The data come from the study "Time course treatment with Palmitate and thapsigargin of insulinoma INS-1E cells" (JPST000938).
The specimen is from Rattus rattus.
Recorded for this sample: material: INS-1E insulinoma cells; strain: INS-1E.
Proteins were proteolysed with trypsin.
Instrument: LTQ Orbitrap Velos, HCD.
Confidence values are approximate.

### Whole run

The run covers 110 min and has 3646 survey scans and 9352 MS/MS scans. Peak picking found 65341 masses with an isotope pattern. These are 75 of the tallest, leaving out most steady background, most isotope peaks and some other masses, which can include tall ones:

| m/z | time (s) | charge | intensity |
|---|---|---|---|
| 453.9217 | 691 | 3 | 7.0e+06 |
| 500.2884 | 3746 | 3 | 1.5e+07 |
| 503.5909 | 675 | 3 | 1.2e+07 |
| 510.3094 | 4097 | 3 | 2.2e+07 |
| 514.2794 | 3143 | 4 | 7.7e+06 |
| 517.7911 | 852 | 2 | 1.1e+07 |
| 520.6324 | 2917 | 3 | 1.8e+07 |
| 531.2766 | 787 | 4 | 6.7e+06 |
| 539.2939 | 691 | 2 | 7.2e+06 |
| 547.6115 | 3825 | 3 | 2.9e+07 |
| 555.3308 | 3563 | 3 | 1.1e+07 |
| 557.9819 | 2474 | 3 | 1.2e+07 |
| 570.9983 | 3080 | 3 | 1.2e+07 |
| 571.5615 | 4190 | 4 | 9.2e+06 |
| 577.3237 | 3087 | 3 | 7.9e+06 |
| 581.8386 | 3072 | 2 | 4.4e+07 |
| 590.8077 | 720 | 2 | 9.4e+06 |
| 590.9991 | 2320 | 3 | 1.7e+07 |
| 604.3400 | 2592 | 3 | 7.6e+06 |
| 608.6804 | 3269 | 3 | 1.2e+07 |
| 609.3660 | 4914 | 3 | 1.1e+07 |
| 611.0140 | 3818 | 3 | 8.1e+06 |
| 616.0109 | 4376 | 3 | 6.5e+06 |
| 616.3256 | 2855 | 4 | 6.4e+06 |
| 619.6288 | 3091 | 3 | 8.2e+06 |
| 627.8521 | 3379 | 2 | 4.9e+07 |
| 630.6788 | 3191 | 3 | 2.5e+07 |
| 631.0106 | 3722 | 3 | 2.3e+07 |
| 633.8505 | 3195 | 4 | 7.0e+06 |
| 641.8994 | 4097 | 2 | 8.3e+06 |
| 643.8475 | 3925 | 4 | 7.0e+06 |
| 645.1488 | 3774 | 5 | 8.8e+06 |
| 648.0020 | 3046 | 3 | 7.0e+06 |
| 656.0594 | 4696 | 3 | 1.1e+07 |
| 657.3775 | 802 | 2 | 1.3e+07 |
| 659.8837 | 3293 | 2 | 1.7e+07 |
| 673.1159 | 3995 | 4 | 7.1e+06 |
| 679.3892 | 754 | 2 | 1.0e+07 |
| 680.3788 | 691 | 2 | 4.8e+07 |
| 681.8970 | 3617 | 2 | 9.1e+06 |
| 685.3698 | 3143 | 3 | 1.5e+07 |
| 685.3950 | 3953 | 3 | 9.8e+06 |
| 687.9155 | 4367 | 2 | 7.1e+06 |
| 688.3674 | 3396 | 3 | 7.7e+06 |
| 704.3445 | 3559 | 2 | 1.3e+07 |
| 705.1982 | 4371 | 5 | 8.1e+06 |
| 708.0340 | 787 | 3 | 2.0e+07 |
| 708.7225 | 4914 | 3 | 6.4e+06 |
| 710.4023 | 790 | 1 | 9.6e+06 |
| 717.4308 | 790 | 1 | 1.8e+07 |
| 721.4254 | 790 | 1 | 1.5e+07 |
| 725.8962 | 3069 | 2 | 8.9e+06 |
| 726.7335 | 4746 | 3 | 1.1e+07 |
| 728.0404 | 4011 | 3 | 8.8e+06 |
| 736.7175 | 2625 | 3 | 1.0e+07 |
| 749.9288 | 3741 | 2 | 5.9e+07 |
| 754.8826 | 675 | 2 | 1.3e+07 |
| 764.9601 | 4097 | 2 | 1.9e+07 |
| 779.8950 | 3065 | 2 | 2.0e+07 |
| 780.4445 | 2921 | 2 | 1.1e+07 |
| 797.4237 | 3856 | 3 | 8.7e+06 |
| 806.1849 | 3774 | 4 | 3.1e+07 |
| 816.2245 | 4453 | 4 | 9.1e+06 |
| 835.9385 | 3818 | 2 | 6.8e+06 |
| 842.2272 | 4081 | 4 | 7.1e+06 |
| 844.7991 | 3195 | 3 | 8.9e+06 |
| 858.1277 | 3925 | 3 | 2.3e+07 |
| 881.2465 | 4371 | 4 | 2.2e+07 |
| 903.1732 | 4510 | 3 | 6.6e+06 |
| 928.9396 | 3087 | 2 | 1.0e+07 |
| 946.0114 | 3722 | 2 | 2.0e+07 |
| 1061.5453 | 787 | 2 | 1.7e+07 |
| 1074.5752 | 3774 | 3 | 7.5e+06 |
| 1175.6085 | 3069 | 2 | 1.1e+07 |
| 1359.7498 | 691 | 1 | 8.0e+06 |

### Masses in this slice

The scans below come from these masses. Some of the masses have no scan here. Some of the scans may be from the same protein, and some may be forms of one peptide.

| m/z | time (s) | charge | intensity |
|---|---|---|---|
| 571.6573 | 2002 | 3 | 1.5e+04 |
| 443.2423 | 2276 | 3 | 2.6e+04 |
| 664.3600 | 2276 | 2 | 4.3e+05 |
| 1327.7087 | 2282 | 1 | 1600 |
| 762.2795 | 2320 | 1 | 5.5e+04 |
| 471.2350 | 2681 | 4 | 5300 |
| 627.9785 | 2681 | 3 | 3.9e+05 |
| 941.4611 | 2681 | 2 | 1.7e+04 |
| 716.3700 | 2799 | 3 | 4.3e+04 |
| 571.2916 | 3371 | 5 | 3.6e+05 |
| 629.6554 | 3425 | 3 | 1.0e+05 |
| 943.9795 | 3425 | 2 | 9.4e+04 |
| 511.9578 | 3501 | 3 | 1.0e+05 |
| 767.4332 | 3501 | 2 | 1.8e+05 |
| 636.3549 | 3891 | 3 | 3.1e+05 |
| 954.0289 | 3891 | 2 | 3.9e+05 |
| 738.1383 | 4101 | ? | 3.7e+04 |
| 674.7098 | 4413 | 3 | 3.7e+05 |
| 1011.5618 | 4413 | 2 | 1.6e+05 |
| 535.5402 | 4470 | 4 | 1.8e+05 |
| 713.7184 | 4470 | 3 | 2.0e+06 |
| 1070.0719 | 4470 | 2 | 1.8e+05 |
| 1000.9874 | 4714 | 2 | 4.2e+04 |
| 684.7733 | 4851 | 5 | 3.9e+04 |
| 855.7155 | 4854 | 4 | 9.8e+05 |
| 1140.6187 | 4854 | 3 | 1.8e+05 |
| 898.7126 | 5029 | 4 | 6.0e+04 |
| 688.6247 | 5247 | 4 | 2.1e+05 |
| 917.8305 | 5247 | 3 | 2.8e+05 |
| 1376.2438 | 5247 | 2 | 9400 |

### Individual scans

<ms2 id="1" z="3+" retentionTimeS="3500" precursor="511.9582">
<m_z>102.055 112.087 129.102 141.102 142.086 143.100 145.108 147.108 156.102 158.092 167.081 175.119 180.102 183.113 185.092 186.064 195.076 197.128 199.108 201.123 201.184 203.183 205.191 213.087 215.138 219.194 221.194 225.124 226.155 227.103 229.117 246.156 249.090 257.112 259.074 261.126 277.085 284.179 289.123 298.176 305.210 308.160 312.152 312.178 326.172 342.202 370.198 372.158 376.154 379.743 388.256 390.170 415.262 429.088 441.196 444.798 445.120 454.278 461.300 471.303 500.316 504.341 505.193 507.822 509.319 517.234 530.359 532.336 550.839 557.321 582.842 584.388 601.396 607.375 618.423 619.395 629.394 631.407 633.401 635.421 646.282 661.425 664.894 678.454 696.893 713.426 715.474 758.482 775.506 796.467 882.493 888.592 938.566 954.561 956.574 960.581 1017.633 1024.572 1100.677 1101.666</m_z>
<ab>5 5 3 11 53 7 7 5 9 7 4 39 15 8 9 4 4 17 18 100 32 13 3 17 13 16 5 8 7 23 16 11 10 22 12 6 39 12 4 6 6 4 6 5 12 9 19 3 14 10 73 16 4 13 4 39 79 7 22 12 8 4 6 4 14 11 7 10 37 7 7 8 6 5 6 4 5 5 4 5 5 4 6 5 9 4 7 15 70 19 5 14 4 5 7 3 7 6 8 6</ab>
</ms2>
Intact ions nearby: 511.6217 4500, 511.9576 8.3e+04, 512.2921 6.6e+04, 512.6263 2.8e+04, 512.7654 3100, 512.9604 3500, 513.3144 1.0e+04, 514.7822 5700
Peak labels: 175.119 y1 +R | 246.156 y2 +A | 678.454 y3 +K[iTRAQ8plex] | 775.506 y4 +P | 388.256 y4^2 | 888.592 y5 +L | 444.798 y5^2 | 1017.633 y6 +E | 509.319 y6^2 | 582.842 y7^2 +M[Oxidation] | 696.893 y9^2 +DI | 142.086 b1 +[Acetyl]-V | 257.112 b2 +D | 370.198 b3 +I | 517.234 b4 +M[Oxidation] | 646.282 b5 +E | 158.092 y1-NH3 | 661.425 y3-NH3 | 758.482 y4-NH3 | 379.743 y4-NH3^2 | 500.316 y6-H2O^2 | 1100.677 y7-CH4SO | 550.839 y7-CH4SO^2 | 664.894 y9-CH4SO^2 | 229.117 a2 | 342.202 a3 | 372.158 internal-IM[Oxidation]E-H2O | 376.154 internal-DIM[Oxidation] | 390.170 internal-IM[Oxidation]E | 505.193 internal-DIM[Oxidation]E | 601.396 internal-PK[iTRAQ8plex]A | 102.055 E immonium | 112.087 R-NH3 immonium | 305.210 cleaved tag | 1101.666 y7-CH4SO+i
Top hit: [Acetyl]-VDIM[Oxidation]ELPK[iTRAQ8plex]AR
Reliability: 99%
From: Replication protein A 14 kDa subunit (Rpa3, A6IDX0, Rattus norvegicus)

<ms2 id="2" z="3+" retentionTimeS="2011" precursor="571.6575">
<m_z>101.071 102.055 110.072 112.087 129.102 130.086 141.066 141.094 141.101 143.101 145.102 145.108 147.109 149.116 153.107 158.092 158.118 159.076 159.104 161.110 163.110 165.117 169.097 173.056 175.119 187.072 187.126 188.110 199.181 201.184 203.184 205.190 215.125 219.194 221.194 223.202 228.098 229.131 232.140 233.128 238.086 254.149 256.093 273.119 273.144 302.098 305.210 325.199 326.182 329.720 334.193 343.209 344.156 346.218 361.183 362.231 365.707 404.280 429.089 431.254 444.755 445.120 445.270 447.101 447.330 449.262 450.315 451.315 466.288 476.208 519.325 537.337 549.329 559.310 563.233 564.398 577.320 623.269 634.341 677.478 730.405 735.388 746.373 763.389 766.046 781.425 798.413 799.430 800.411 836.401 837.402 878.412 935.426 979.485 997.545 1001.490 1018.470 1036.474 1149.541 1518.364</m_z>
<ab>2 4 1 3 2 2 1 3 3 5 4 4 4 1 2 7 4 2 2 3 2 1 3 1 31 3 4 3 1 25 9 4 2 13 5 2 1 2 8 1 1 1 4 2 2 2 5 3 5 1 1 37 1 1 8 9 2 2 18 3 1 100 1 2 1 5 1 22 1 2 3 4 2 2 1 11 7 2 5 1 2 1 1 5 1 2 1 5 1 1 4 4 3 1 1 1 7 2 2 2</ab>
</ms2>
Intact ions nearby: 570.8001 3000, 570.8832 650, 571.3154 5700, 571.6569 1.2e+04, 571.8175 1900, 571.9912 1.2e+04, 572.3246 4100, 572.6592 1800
Peak labels: 451.315 y1 +K[iTRAQ8plex] | 564.398 y2 +I | 677.478 y3 +L | 362.231 b1 +[iTRAQ8plex]-G | 449.262 b2 +S | 577.320 b3 +Q | 634.341 b4 +G | 763.389 b5 +E | 878.412 b6 +D | 935.426 b7 +G | 1036.474 b8 +T | 431.254 b2-H2O | 559.310 b3-H2O | 1018.470 b8-H2O | 549.329 a3 | 735.388 a5 | 101.071 Q immonium | 102.055 E immonium | 305.210 cleaved tag
Top hit: [iTRAQ8plex]-GSQGEDGTLIK[iTRAQ8plex]
Reliability: 99%
From: Mitogen activated protein kinase binding protein 1 (Mapkbp1, D3ZSY0, Rattus norvegicus)

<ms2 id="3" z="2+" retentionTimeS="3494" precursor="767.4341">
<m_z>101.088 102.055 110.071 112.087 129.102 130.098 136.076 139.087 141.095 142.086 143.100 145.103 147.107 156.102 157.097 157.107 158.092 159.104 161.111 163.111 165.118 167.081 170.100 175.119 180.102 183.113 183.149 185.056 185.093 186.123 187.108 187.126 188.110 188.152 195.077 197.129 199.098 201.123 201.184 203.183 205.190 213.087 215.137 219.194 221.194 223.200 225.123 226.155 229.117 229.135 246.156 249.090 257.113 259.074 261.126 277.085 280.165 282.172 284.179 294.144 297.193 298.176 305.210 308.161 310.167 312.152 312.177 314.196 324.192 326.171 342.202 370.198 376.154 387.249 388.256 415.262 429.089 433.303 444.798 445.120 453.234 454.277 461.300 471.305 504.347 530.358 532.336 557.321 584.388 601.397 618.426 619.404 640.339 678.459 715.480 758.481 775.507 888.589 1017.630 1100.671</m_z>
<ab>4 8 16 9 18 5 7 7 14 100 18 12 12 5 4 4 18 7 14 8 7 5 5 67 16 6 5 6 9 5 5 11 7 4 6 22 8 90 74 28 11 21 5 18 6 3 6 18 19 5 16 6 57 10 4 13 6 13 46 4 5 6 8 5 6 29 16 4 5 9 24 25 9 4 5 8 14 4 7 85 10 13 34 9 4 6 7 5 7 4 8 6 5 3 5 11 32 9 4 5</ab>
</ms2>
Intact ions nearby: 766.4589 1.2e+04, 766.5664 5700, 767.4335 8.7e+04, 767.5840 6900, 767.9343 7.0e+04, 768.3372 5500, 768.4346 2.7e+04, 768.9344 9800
Same neutral mass as scan 1, in a different charge state and at about the same time. The peaks in common include that scan's b3, y1, y2, y3, y4, y5, y5^2 and y6.
Peak labels: 175.119 y1 +R | 246.156 y2 +A | 678.459 y3 +K[iTRAQ8plex] | 775.507 y4 +P | 888.589 y5 +L | 444.798 y5^2 | 1017.630 y6 +E | 142.086 b1 +[Acetyl]-V | 257.113 b2 +D | 370.198 b3 +I | 157.107 y1-H2O | 158.092 y1-NH3 | 758.481 y4-NH3 | 1100.671 y7-CH4SO | 453.234 b4-CH4SO | 229.117 a2 | 342.202 a3 | 376.154 internal-DIM[Oxidation] | 601.397 internal-PK[iTRAQ8plex]A | 102.055 E immonium | 112.087 R-NH3 immonium | 305.210 cleaved tag
Top hit: [Acetyl]-VDIM[Oxidation]ELPK[iTRAQ8plex]AR
Reliability: 99%
From: Replication protein A 14 kDa subunit (Rpa3, A6IDX0, Rattus norvegicus)

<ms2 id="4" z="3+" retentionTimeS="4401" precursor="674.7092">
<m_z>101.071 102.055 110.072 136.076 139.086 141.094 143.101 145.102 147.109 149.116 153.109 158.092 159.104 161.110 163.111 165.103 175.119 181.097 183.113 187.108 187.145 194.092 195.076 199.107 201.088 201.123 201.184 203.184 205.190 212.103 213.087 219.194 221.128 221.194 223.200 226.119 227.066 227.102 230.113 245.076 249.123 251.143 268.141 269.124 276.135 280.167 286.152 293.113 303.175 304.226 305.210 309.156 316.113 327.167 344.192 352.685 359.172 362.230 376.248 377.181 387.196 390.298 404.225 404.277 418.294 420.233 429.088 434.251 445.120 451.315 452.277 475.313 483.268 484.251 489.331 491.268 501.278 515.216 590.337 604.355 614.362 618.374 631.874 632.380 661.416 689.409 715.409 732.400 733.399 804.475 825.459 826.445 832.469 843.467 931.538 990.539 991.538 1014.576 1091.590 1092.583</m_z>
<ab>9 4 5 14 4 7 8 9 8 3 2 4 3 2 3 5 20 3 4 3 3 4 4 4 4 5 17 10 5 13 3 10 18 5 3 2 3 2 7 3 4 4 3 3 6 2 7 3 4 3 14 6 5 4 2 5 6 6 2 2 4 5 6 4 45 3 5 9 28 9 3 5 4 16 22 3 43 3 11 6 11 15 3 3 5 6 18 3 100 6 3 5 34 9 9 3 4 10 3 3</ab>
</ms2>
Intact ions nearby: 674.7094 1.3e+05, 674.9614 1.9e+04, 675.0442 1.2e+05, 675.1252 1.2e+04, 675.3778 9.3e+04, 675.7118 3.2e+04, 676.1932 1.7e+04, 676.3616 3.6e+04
Peak labels: 175.119 y1 +R | 303.175 y2 +Q | 404.225 y3 +T | 501.278 y4 +P | 251.143 y4^2 | 614.362 y5 +L | 715.409 y6 +T | 843.467 y7 +Q | 990.539 y8 +F | 1091.590 y9 +T | 418.294 b1 +[iTRAQ8plex]-L | 489.331 b2 +A | 618.374 b3 +E | 733.399 b4 +D | 832.469 b5 +V | 931.538 b6 +V | 158.092 y1-NH3 | 286.152 y2-NH3 | 387.196 y3-NH3 | 483.268 y4-H2O | 484.251 y4-NH3 | 825.459 y7-H2O | 826.445 y7-NH3 | 1014.576 b7-H2O | 390.298 a1 | 804.475 a5 | 181.097 internal-PT-H2O | 183.113 internal-VT-H2O | 199.107 internal-PT | 201.088 internal-AE | 201.123 internal-VT | 212.103 internal-QT-H2O | 221.128 internal-TF-CO | 227.066 internal-ED-H2O | 230.113 internal-QT | 245.076 internal-ED | 249.123 internal-TF | 276.135 internal-FQ | 309.156 internal-PTQ-H2O | 316.113 internal-AED | 327.167 internal-PTQ | 359.172 internal-TFQ-H2O | 377.181 internal-TFQ | 101.071 Q immonium | 102.055 E immonium | 305.210 cleaved tag | 991.538 y8+i | 1092.583 y9+i
Top hit: [iTRAQ8plex]-LAEDVVTFQTLPTQR
Reliability: 99%
From: Exportin-5 (Xpo5, A0A8I6AKL8, Rattus norvegicus)

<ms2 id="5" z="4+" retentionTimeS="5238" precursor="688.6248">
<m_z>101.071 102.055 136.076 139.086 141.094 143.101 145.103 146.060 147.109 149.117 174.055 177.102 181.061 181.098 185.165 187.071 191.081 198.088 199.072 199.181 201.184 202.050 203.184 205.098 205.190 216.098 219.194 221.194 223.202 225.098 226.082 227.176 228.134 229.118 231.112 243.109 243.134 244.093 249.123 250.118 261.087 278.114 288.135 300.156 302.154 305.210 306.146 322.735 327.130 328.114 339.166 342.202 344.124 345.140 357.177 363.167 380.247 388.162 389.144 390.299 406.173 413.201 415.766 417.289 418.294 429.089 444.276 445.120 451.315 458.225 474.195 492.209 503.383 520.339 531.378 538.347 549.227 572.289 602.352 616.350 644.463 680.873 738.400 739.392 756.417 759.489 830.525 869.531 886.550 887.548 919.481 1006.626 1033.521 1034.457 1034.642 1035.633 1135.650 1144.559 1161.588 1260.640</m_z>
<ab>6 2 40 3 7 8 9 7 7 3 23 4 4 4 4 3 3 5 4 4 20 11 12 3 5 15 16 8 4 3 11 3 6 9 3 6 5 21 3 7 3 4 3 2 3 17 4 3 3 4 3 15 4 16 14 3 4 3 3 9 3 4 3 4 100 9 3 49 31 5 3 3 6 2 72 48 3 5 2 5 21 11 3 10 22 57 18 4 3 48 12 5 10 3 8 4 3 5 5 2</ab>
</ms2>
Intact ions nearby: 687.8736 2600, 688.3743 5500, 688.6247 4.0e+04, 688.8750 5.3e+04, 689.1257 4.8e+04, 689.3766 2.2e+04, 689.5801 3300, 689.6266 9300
Peak labels: 451.315 y1 +K[iTRAQ8plex] | 538.347 y2 +S | 756.417 y3 +W[Dioxidation] | 919.481 y4 +Y | 1033.521 y5 +N | 1161.588 y6 +Q | 1260.640 y7 +V | 418.294 b1 +[iTRAQ8plex]-I | 531.378 b2 +L | 644.463 b3 +L | 759.489 b4 +D | 830.525 b5 +A | 887.548 b6 +G | 1135.650 b8 +FT | 520.339 y2-H2O | 738.400 y3-H2O | 739.392 y3-NH3 | 1144.559 y6-NH3 | 572.289 y6-H2O^2 | 869.531 b6-H2O | 390.299 a1 | 503.383 a2 | 177.102 internal-GF-CO | 187.071 internal-DA | 198.088 internal-TN-H2O | 199.181 internal-LL-CO | 205.098 internal-GF | 216.098 internal-TN | 226.082 internal-NE-H2O | 227.176 internal-LL | 228.134 internal-VQ | 229.118 internal-LD | 231.112 internal-FT-H2O | 243.109 internal-QN | 243.134 internal-EL | 244.093 internal-NE | 249.123 internal-FT | 250.118 internal-NY-CO | 278.114 internal-NY | 288.135 internal-GFT-H2O | 300.156 internal-LDA | 306.146 internal-GFT | 327.130 internal-TNE-H2O | 339.166 internal-NEL-H2O | 342.202 internal-LLD | 345.140 internal-TNE | 357.177 internal-NEL | 363.167 internal-FTN | 406.173 internal-QNY | 458.225 internal-TNEL | 492.209 internal-FTNE | 101.071 Q immonium | 102.055 E immonium | 136.076 Y immonium | 305.210 cleaved tag
Top hit: [iTRAQ8plex]-ILLDAGFTNELVQNYW[Dioxidation]SK[iTRAQ8plex]
Reliability: 90%
From: Voltage-dependent calcium channel subunit alpha-2/delta-1 (Cacna2d1, P54290, Rattus norvegicus)

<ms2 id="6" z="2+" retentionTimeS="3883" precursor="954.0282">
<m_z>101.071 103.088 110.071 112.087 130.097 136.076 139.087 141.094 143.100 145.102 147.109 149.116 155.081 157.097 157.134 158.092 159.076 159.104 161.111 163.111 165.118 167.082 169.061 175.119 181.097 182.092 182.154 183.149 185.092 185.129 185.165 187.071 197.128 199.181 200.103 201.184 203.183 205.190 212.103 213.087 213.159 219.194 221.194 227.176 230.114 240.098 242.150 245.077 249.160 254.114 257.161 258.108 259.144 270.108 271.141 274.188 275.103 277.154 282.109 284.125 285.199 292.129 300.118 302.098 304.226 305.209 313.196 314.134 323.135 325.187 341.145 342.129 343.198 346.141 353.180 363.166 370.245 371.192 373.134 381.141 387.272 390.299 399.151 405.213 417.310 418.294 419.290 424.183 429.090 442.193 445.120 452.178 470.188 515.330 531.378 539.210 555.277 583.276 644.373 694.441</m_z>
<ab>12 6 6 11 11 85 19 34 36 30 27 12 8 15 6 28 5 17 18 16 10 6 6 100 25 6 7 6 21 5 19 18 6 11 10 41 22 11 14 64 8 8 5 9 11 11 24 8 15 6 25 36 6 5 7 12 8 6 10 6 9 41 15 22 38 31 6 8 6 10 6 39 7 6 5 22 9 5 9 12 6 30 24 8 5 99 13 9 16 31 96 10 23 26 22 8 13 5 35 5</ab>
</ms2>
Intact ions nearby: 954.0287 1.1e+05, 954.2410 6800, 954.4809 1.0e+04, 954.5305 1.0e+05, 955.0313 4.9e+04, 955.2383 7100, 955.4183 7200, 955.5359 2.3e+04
Peak labels: 175.119 y1 +R | 274.188 y2 +V | 387.272 y3 +L | 515.330 y5 +GA | 644.373 y6 +E | 418.294 b1 +[iTRAQ8plex]-I | 531.378 b2 +I | 694.441 b3 +Y | 158.092 y1-NH3 | 257.161 y2-NH3 | 370.245 y3-NH3 | 390.299 a1 | 212.103 internal-AAS-H2O | 230.114 internal-AAS | 240.098 internal-EGA-H2O | 242.150 internal-GAL | 258.108 internal-EGA | 271.141 internal-QAA | 282.109 internal-SPD-H2O | 300.118 internal-SPD | 302.098 internal-DEG | 342.129 internal-PDE | 363.166 internal-YQA | 371.192 internal-EGAL | 373.134 internal-DEGA | 399.151 internal-PDEG | 405.213 internal-IYQ | 470.188 internal-PDEGA | 583.276 internal-PDEGAL | 101.071 Q immonium | 112.087 R-NH3 immonium | 136.076 Y immonium | 305.209 cleaved tag | 419.290 b1+i
Top hit: [iTRAQ8plex]-IIYQAASPDEGALVR
Reliability: 99%
From: Phospholipid-transporting ATPase (Atp8a1, A6JDA0, Rattus norvegicus)

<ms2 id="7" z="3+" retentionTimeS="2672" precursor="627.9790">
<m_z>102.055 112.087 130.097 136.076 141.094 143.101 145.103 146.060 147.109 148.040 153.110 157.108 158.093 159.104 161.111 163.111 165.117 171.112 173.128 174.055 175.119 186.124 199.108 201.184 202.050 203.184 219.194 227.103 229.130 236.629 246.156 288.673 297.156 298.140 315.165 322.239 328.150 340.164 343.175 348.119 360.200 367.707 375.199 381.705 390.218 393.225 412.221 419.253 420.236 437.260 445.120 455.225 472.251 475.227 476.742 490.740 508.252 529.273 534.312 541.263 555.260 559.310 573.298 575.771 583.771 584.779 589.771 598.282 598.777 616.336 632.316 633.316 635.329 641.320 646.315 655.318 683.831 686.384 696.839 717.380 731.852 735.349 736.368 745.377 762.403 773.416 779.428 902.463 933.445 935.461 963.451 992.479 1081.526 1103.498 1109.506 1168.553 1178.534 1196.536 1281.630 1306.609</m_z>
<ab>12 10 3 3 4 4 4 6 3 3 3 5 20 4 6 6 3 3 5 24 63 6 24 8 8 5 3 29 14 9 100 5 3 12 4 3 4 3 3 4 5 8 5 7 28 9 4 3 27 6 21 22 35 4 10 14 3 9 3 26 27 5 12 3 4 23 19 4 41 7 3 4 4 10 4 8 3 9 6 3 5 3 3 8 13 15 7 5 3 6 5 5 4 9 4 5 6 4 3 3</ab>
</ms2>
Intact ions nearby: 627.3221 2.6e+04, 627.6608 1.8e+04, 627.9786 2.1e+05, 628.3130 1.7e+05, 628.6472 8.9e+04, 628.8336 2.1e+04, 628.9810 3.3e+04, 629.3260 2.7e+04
Peak labels: 175.119 y1 +R | 246.156 y2 +A | 375.199 y3 +E | 472.251 y4 +P | 236.629 y4^2 | 573.298 y5 +T | 686.384 y6 +L | 773.416 y7 +S | 902.463 y8 +E | 731.852 y12^2 | 420.236 b1 +[iTRAQ8plex]-D | 288.673 b2^2 +R | 762.403 b4 +GE | 381.705 b4^2 | 490.740 b5^2 +W[Dioxidation] | 1109.506 b6 +E | 555.260 b6^2 | 1196.536 b7 +S | 598.777 b7^2 | 655.318 b8^2 +L | 157.108 y1-H2O | 158.093 y1-NH3 | 229.130 y2-NH3 | 455.225 y4-NH3 | 1103.498 y9-NH3 | 559.310 b2-NH3 | 616.336 b3-NH3 | 745.377 b4-NH3 | 963.451 b5-NH3 | 1178.534 b7-H2O | 589.771 b7-H2O^2 | 646.315 b8-H2O^2 | 696.839 b9-H2O^2 | 1081.526 a6 | 1168.553 a7 | 171.112 internal-TP-CO | 199.108 internal-TP | 227.103 internal-PE | 298.140 internal-PEA | 328.150 internal-TPE | 343.175 internal-RGE | 348.119 internal-EW[Dioxidation] | 102.055 E immonium | 112.087 R-NH3 immonium
Top hit: [iTRAQ8plex]-DRGEW[Dioxidation]ESLTPEAR
Reliability: 90%
From: Ubiquitin conjugation factor E4 A (Ube4a, Q6P7A2, Rattus norvegicus)

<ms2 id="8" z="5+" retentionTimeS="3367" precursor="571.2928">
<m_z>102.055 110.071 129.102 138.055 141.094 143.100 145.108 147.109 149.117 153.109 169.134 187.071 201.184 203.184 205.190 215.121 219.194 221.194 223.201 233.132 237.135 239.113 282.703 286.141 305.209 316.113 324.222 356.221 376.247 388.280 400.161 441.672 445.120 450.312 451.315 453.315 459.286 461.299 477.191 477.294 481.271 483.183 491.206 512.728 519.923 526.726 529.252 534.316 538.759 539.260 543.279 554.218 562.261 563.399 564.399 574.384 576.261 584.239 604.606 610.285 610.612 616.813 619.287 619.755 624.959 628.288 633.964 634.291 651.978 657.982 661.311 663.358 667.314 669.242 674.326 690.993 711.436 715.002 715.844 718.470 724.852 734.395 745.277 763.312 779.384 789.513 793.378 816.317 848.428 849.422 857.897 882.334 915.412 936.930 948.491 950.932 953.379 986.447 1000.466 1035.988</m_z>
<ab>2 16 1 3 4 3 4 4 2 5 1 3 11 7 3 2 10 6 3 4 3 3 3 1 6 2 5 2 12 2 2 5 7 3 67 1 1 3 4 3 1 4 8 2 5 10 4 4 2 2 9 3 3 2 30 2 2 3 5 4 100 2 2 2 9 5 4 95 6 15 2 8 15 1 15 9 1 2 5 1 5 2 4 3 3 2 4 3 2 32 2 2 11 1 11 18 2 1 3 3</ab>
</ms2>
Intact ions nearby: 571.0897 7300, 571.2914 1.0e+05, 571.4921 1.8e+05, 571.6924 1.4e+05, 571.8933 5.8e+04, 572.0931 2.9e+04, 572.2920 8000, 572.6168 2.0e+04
Peak labels: 451.315 y1 +K[iTRAQ8plex] | 564.399 y2 +L | 282.703 y2^2 | 711.436 y3 +M[Oxidation] | 356.221 y3^2 | 376.247 b1 +[iTRAQ8plex]-A | 477.294 b2 +T | 534.316 b3 +G | 663.358 b4 +E | 734.395 b5 +A | 849.422 b6 +D | 948.491 b7 +V | 543.279 b8^2 +H | 616.813 b9^2 +F | 674.326 b10^2 +D | 724.852 b11^2 +T | 793.378 b12^2 +H | 529.252 b12^3 | 857.897 b13^2 +E | 915.412 b14^2 +D | 610.612 b14^3 | 950.932 b15^2 +A | 634.291 b15^3 | 1000.466 b16^2 +V | 667.314 b16^3 | 1035.988 b17^2 +A | 690.993 b17^3 | 324.222 y3-CH4SO^2 | 718.470 y4-CH4SO | 789.513 y5-CH4SO | 459.286 b2-H2O | 715.844 b11-H2O^2 | 187.071 internal-GE | 237.135 internal-VH | 239.113 internal-TH | 286.141 internal-ADV | 316.113 internal-EAD | 400.161 internal-HFD | 483.183 internal-DTHE | 102.055 E immonium | 110.071 H immonium | 305.209 cleaved tag
Top hit: [iTRAQ8plex]-ATGEADVHFDTHEDAVAAM[Oxidation]LK[iTRAQ8plex]
Reliability: 99%
From: G-rich sequence factor 1 (Grsf1, A0A8I6G4I5, Rattus norvegicus)

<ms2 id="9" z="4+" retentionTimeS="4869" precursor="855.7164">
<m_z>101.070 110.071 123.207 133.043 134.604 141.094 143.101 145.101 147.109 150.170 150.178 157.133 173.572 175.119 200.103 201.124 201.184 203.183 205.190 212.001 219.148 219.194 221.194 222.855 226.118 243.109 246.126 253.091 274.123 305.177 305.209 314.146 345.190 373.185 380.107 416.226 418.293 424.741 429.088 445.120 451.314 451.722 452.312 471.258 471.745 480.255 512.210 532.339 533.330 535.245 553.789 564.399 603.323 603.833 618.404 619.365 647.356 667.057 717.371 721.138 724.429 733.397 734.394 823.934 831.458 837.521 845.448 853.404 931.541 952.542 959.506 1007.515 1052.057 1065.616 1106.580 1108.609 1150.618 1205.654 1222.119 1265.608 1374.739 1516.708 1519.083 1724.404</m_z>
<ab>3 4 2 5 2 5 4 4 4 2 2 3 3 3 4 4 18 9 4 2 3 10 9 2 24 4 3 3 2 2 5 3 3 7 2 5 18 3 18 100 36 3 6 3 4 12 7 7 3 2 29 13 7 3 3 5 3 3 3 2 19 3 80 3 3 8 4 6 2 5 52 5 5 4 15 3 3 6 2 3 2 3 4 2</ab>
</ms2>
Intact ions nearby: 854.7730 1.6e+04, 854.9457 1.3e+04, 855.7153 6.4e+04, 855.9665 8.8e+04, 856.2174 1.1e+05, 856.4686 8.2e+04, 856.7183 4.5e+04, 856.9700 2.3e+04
Peak labels: 451.314 y1 +K[iTRAQ8plex] | 564.399 y2 +L | 724.429 y3 +C[Carbamidomethyl] | 837.521 y4 +I | 952.542 y5 +D | 1065.616 y6 +L | 533.330 y6^2 | 647.356 y8^2 +DL | 845.448 y12^2 | 418.293 b1 +[iTRAQ8plex]-L | 532.339 b2 +N | 619.365 b3 +S | 734.394 b4 +D | 831.458 b5 +P | 959.506 b6 +Q | 1106.580 b7 +F | 1205.654 b8 +V | 1007.515 y15-NH3^2 | 717.371 b4-NH3 | 200.103 internal-AQ | 226.118 internal-PQ | 243.109 internal-QN | 246.126 internal-IC[Carbamidomethyl]-CO | 253.091 internal-HD | 274.123 internal-IC[Carbamidomethyl] | 314.146 internal-AQN | 373.185 internal-PQF | 101.070 Q immonium | 110.071 H immonium | 133.043 C(cam) immonium | 305.209 cleaved tag | 452.312 y1+i
Top hit: [iTRAQ8plex]-LNSDPQFVLAQNVGTTHDLLDIC[Carbamidomethyl]LK[iTRAQ8plex]
Reliability: 99%
From: Bleomycin hydrolase (Blmh, P70645, Rattus norvegicus)

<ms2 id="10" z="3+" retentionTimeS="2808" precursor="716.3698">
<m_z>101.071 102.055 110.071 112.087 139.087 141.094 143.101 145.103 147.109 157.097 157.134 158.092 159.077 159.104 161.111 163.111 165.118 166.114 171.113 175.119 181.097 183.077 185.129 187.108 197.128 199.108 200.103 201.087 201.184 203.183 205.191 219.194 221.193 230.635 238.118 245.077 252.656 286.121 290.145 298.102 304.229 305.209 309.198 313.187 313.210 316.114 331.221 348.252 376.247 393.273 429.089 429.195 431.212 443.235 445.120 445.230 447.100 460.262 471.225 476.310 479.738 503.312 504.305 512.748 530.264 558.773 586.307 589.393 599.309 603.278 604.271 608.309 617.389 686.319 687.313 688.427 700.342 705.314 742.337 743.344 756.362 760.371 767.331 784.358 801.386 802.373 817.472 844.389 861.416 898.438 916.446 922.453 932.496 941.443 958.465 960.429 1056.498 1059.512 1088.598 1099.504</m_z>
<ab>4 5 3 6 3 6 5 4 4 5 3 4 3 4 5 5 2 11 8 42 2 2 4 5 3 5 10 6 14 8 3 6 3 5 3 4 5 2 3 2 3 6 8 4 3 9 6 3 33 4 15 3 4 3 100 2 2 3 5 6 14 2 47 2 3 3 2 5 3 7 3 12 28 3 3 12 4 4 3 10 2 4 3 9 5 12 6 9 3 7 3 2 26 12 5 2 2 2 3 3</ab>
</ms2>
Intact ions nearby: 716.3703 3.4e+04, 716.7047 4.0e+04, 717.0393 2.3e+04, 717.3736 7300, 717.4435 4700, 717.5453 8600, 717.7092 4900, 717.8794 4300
Peak labels: 175.119 y1 +R | 331.221 y2 +R | 166.114 y2^2 | 460.262 y3 +E | 230.635 y3^2 | 760.371 y7 | 861.416 y8 +T | 431.212 y8^2 | 958.465 y9 +P | 479.738 y9^2 | 1059.512 y10 +T | 530.264 y10^2 | 558.773 y11^2 +G | 608.309 y12^2 +V | 376.247 b1 +[iTRAQ8plex]-A | 504.305 b2 +Q | 617.389 b3 +L | 688.427 b4 +A | 817.472 b5 +E | 932.496 b6 +D | 1088.598 b8 +VG | 158.092 y1-NH3 | 313.210 y2-H2O | 443.235 y3-NH3 | 686.319 y6-NH3 | 743.344 y7-NH3 | 844.389 y8-NH3 | 941.443 y9-NH3 | 471.225 y9-NH3^2 | 1099.504 y11-NH3 | 599.309 y12-H2O^2 | 348.252 a1 | 476.310 a2 | 589.393 a3 | 157.097 internal-VG | 157.134 internal-LA-CO | 159.077 internal-GT | 171.113 internal-TP-CO | 181.097 internal-TP-H2O | 183.077 internal-AE-H2O | 185.129 internal-LA | 199.108 internal-TP | 201.087 internal-AE | 245.077 internal-ED | 298.102 internal-AED-H2O | 313.187 internal-QLA | 316.114 internal-AED | 429.195 internal-LAED | 101.071 Q immonium | 102.055 E immonium | 112.087 R-NH3 immonium | 305.209 cleaved tag
Top hit: [iTRAQ8plex]-AQLAEDVGTPTGGGEERR
Reliability: 99%
From: pantothenate kinase (Pank1, A0A8I5ZUU2, Rattus norvegicus)

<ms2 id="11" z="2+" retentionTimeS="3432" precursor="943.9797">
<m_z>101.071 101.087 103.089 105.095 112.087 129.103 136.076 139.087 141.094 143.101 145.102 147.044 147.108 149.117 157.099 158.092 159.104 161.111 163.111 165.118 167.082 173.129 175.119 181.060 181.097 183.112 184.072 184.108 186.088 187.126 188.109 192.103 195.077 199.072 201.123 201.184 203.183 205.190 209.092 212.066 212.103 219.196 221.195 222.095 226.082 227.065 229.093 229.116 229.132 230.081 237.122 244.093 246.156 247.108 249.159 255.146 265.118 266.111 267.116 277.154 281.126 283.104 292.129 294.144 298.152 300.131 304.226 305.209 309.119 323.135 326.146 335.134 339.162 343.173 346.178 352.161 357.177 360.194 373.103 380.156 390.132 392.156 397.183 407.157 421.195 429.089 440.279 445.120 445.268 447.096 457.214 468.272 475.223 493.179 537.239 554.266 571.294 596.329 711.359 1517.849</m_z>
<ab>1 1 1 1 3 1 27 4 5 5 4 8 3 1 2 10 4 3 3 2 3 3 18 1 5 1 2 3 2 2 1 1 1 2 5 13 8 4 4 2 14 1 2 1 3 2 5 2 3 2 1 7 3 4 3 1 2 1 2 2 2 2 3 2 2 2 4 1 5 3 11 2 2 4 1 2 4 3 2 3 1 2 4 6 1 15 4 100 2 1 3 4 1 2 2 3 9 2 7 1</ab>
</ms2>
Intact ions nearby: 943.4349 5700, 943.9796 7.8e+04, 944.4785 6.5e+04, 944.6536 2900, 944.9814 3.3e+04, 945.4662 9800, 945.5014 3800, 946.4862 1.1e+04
Peak labels: 175.119 y1 +R | 246.156 y2 +A | 360.194 y3 +N | 571.294 y5 +PN | 468.272 b1 +[iTRAQ8plex]-Y | 596.329 b2 +Q | 711.359 b3 +D | 158.092 y1-NH3 | 229.132 y2-NH3 | 343.173 y3-NH3 | 457.214 y4-NH3 | 554.266 y5-NH3 | 440.279 a1 | 300.131 internal-NNA | 326.146 internal-PNN | 357.177 internal-QDL | 397.183 internal-PNNA | 101.071 Q immonium | 112.087 R-NH3 immonium | 136.076 Y immonium | 305.209 cleaved tag
Top hit: [iTRAQ8plex]-YQDLYTVEPNNAR
Reliability: 99%
From: Voltage-dependent calcium channel subunit alpha-2/delta-1 (Cacna2d1, P54290, Rattus norvegicus)

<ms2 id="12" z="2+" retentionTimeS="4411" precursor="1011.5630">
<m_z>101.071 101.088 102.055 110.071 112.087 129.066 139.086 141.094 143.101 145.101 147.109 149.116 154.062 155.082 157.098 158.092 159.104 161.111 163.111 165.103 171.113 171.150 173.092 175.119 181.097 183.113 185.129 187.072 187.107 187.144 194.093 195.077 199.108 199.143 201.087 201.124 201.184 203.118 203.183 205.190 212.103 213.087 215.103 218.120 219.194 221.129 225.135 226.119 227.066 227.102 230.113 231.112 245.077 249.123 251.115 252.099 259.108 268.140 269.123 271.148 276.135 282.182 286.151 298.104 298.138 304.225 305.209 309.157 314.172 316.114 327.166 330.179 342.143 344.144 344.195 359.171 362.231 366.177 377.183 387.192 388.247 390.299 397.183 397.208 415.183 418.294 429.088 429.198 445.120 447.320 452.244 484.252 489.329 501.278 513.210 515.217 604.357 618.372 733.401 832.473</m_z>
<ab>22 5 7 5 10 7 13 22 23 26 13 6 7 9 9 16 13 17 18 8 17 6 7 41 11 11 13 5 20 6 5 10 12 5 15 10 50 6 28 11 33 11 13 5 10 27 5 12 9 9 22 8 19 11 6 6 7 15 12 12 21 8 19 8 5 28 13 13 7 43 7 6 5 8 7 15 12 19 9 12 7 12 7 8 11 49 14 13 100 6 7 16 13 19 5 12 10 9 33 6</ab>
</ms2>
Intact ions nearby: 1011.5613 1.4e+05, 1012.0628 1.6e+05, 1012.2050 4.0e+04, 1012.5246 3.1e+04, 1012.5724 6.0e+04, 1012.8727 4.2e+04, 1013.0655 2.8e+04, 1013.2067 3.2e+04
Same neutral mass as scan 4, at another charge and at about the same time. Shared peaks include scan 4's b1, b2, b3, b4, b5, y1 and y4.
Peak labels: 175.119 y1 +R | 501.278 y4 +PTQ | 418.294 b1 +[iTRAQ8plex]-L | 489.329 b2 +A | 618.372 b3 +E | 733.401 b4 +D | 832.473 b5 +V | 158.092 y1-NH3 | 286.151 y2-NH3 | 387.192 y3-NH3 | 484.252 y4-NH3 | 390.299 a1 | 101.071 Q immonium | 102.055 E immonium | 112.087 R-NH3 immonium | 305.209 cleaved tag
Top hit: [iTRAQ8plex]-LAEDVVTFQTLPTQR
Reliability: 99%
From: Exportin-5 (Xpo5, A0A8I6AKL8, Rattus norvegicus)

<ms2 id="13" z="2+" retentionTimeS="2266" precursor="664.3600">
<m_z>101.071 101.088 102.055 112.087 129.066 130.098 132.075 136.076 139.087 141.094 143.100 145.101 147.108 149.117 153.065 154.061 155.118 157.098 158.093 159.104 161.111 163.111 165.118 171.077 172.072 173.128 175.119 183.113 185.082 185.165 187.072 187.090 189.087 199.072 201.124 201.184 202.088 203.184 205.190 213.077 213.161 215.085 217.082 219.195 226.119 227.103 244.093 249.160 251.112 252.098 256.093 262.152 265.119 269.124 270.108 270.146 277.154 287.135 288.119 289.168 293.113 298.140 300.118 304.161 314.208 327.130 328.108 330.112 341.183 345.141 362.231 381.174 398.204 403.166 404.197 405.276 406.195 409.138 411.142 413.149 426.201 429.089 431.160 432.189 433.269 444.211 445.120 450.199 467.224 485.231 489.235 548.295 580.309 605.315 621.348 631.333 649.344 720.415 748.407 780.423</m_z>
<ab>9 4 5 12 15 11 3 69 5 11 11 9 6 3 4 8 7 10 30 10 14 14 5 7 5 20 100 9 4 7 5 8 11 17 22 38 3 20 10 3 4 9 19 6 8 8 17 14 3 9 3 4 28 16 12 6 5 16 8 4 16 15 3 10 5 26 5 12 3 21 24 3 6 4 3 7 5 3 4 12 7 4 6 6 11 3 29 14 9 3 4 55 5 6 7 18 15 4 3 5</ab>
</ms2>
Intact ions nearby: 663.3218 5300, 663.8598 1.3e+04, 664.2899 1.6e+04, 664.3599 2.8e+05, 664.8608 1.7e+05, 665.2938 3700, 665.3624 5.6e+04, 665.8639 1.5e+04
Peak labels: 175.119 y1 +R | 304.161 y2 +E | 467.224 y3 +Y | 580.309 y4 +I | 780.423 y6 +TV | 362.231 b1 +[iTRAQ8plex]-G | 433.269 b2 +A | 548.295 b3 +D | 649.344 b4 +T | 748.407 b5 +V | 158.093 y1-NH3 | 287.135 y2-NH3 | 450.199 y3-NH3 | 631.333 b4-H2O | 405.276 a2 | 621.348 a4 | 720.415 a5 | 270.108 internal-ADT-H2O | 288.119 internal-ADT | 314.208 internal-TVI | 406.195 internal-IYE | 102.055 E immonium | 112.087 R-NH3 immonium | 136.076 Y immonium
Top hit: [iTRAQ8plex]-GADTVIYER
Reliability: 99%
From: Phospholipid-transporting ATPase (Atp8a1, A6JDA0, Rattus norvegicus)

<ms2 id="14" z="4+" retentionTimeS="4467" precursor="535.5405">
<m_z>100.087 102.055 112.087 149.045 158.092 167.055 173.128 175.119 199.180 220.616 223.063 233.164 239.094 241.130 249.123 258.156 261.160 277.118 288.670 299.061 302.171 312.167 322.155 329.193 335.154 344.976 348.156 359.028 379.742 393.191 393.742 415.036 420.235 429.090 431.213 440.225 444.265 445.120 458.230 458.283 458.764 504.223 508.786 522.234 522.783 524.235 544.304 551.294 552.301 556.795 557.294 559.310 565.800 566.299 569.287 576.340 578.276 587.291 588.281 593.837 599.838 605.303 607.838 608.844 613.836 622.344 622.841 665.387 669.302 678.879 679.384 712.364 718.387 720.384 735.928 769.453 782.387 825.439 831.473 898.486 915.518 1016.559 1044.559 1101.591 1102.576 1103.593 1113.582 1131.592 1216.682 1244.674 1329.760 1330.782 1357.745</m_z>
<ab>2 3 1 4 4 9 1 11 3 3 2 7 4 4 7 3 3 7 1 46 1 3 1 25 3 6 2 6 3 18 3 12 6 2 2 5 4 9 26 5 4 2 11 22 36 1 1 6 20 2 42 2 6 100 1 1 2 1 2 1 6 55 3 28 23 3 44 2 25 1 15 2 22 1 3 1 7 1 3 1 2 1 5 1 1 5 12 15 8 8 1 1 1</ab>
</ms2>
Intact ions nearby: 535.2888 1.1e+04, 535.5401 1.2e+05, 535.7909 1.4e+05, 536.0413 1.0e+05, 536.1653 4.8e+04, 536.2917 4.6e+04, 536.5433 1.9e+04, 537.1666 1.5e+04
Peak labels: 175.119 y1 +R | 322.155 y2 +M[Oxidation] | 393.191 y3 +A | 522.234 y4 +E | 669.302 y5 +F | 335.154 y5^2 | 782.387 y6 +L | 420.235 b1 +[iTRAQ8plex]-D | 576.340 b2 +R | 288.670 b2^2 | 393.742 b4^2 +PI | 915.518 b5 +E | 1044.559 b6 +E | 522.783 b6^2 | 1131.592 b7 +S | 566.299 b7^2 | 1244.674 b8 +L | 622.841 b8^2 | 1357.745 b9 +L | 679.384 b9^2 | 735.928 b10^2 +L | 158.092 y1-NH3 | 258.156 y2-CH4SO | 329.193 y3-CH4SO | 458.230 y4-CH4SO | 504.223 y4-H2O | 605.303 y5-CH4SO | 718.387 y6-CH4SO | 831.473 y7-CH4SO | 559.310 b2-NH3 | 769.453 b4-NH3 | 898.486 b5-NH3 | 1113.582 b7-H2O | 557.294 b7-H2O^2 | 613.836 b8-H2O^2 | 1016.559 a6 | 1103.593 a7 | 1216.682 a8 | 1329.760 a9 | 233.164 internal-LF-CO | 249.123 internal-FE-CO | 261.160 internal-LF | 277.118 internal-FE | 348.156 internal-FEA | 102.055 E immonium | 112.087 R-NH3 immonium | 1330.782 a9+i
Top hit: [iTRAQ8plex]-DRPIEESLLLFEAM[Oxidation]R
Reliability: 99%
From: Glutamine--tRNA ligase (Qars1, Q66H61, Rattus norvegicus)

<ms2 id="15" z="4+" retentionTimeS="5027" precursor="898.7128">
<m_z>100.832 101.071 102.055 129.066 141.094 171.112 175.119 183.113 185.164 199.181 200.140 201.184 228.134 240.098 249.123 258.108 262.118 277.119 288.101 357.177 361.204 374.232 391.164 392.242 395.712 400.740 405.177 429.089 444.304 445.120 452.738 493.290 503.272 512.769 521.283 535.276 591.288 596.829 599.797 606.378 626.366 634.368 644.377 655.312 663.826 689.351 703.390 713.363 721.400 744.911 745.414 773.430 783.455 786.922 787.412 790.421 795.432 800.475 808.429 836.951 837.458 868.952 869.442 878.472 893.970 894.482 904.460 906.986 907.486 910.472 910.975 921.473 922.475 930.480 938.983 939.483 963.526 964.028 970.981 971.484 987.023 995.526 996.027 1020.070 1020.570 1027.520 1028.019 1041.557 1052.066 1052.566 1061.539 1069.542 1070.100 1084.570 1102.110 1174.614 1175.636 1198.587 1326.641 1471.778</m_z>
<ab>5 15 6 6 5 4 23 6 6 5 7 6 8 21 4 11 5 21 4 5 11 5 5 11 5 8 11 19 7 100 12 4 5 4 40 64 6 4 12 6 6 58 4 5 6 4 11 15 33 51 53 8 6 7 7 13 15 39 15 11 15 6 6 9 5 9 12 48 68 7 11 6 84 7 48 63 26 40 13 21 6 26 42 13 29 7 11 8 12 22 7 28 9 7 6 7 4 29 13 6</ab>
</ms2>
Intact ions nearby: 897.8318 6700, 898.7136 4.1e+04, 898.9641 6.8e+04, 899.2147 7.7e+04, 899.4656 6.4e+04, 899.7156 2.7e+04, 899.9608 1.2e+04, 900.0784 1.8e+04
Peak labels: 175.119 y1 +R | 444.304 y3 +LR | 800.475 y6 +VQE | 400.740 y6^2 | 744.911 y12^2 | 795.432 y13^2 +T | 868.952 y14^2 +M[Oxidation] | 970.981 y16^2 +GM[Oxidation] | 1027.520 y17^2 +L | 392.242 b1 +[iTRAQ8plex]-S | 521.283 b2 +E | 634.368 b3 +L | 721.400 b4 +S | 808.429 b5 +S | 922.475 b6 +N | 1069.542 b7 +F | 1198.587 b8 +E | 1326.641 b9 +Q | 783.455 y6-NH3 | 1061.539 y8-NH3 | 1174.614 y9-NH3 | 1471.778 y12-NH3 | 786.922 y13-NH3^2 | 836.951 y14-CH4SO^2 | 938.983 y16-CH4SO^2 | 995.526 y17-CH4SO^2 | 503.272 b2-H2O | 703.390 b4-H2O | 790.421 b5-H2O | 904.460 b6-H2O | 493.290 a2 | 606.378 a3 | 894.482 a6 | 1041.557 a7 | 357.177 internal-EQV | 391.164 internal-NFE | 405.177 internal-FEQ | 689.351 internal-PTVLYD | 101.071 Q immonium | 102.055 E immonium | 745.414 y12^2+i | 787.412 y13-NH3^2+i | 837.458 y14-CH4SO^2+i | 869.442 y14^2+i | 939.483 y16-CH4SO^2+i | 971.484 y16^2+i | 996.027 y17-CH4SO^2+i | 1028.019 y17^2+i | 1175.636 y9-NH3+i
Top hit: [iTRAQ8plex]-SELSSNFEQVILGM[Oxidation]M[Oxidation]TPTVLYDVQELRR
Reliability: 99%
From: Annexin A4 (Anxa4, P55260, Rattus norvegicus)

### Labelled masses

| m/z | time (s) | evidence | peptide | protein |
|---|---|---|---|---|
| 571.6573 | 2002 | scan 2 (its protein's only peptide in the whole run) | [iTRAQ8plex]-GSQGEDGTLIK[iTRAQ8plex] | Mapkbp1 (rests on one peptide) |
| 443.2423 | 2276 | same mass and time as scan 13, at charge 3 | [iTRAQ8plex]-GADTVIYER | Atp8a1 |
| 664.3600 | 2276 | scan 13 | [iTRAQ8plex]-GADTVIYER | Atp8a1 |
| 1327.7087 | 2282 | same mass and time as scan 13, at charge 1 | [iTRAQ8plex]-GADTVIYER | Atp8a1 |
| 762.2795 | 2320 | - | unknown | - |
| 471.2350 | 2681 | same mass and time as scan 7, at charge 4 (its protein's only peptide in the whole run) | [iTRAQ8plex]-DRGEW[Dioxidation]ESLTPEAR | Ube4a (rests on one peptide) |
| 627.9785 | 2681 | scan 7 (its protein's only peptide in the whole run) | [iTRAQ8plex]-DRGEW[Dioxidation]ESLTPEAR | Ube4a (rests on one peptide) |
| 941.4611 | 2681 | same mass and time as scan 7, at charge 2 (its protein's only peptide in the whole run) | [iTRAQ8plex]-DRGEW[Dioxidation]ESLTPEAR | Ube4a (rests on one peptide) |
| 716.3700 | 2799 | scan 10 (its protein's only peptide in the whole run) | [iTRAQ8plex]-AQLAEDVGTPTGGGEERR | Pank1 (rests on one peptide) |
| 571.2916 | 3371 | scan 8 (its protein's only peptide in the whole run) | [iTRAQ8plex]-ATGEADVHFDTHEDAVAAM[Oxidation]LK[iTRAQ8plex] | Grsf1 (rests on one peptide) |
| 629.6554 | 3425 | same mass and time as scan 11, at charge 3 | [iTRAQ8plex]-YQDLYTVEPNNAR | Cacna2d1 |
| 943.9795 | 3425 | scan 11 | [iTRAQ8plex]-YQDLYTVEPNNAR | Cacna2d1 |
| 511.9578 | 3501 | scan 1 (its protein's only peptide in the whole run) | [Acetyl]-VDIM[Oxidation]ELPK[iTRAQ8plex]AR | Rpa3 (rests on one peptide) |
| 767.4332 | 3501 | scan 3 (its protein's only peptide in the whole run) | [Acetyl]-VDIM[Oxidation]ELPK[iTRAQ8plex]AR | Rpa3 (rests on one peptide) |
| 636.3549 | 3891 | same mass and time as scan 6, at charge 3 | [iTRAQ8plex]-IIYQAASPDEGALVR | Atp8a1 |
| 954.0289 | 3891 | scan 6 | [iTRAQ8plex]-IIYQAASPDEGALVR | Atp8a1 |
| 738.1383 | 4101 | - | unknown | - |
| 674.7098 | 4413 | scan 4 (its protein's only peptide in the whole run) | [iTRAQ8plex]-LAEDVVTFQTLPTQR | Xpo5 (rests on one peptide) |
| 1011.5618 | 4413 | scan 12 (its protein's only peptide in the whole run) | [iTRAQ8plex]-LAEDVVTFQTLPTQR | Xpo5 (rests on one peptide) |
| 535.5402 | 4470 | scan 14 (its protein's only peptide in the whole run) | [iTRAQ8plex]-DRPIEESLLLFEAM[Oxidation]R | Qars1 (rests on one peptide) |
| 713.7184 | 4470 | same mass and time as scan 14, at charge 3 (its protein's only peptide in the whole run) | [iTRAQ8plex]-DRPIEESLLLFEAM[Oxidation]R | Qars1 (rests on one peptide) |
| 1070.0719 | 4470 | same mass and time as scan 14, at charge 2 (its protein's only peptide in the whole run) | [iTRAQ8plex]-DRPIEESLLLFEAM[Oxidation]R | Qars1 (rests on one peptide) |
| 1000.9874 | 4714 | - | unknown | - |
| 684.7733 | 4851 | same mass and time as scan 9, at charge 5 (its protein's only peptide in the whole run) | [iTRAQ8plex]-LNSDPQFVLAQNVGTTHDLLDIC[Carbamidomethyl]LK[iTRAQ8plex] | Blmh (rests on one peptide) |
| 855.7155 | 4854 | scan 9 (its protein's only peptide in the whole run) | [iTRAQ8plex]-LNSDPQFVLAQNVGTTHDLLDIC[Carbamidomethyl]LK[iTRAQ8plex] | Blmh (rests on one peptide) |
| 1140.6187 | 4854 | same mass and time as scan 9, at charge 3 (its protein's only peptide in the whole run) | [iTRAQ8plex]-LNSDPQFVLAQNVGTTHDLLDIC[Carbamidomethyl]LK[iTRAQ8plex] | Blmh (rests on one peptide) |
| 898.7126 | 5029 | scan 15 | [iTRAQ8plex]-SELSSNFEQVILGM[Oxidation]M[Oxidation]TPTVLYDVQELRR | Anxa4 |
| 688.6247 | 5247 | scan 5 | [iTRAQ8plex]-ILLDAGFTNELVQNYW[Dioxidation]SK[iTRAQ8plex] | Cacna2d1 |
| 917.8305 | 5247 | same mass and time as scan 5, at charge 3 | [iTRAQ8plex]-ILLDAGFTNELVQNYW[Dioxidation]SK[iTRAQ8plex] | Cacna2d1 |
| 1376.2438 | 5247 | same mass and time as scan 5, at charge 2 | [iTRAQ8plex]-ILLDAGFTNELVQNYW[Dioxidation]SK[iTRAQ8plex] | Cacna2d1 |

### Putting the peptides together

- Scans 5 and 11: 2 peptides of Voltage-dependent calcium channel subunit alpha-2/delta-1 (Cacna2d1, P54290, Rattus norvegicus). These scans cover residues 64-76 and 693-710 of its 1091 residues.
- Scans 6 and 13: 2 peptides of Phospholipid-transporting ATPase (Atp8a1, A6JDA0, Rattus norvegicus). These scans cover residues 484-498 and 558-566 of its 1088 residues.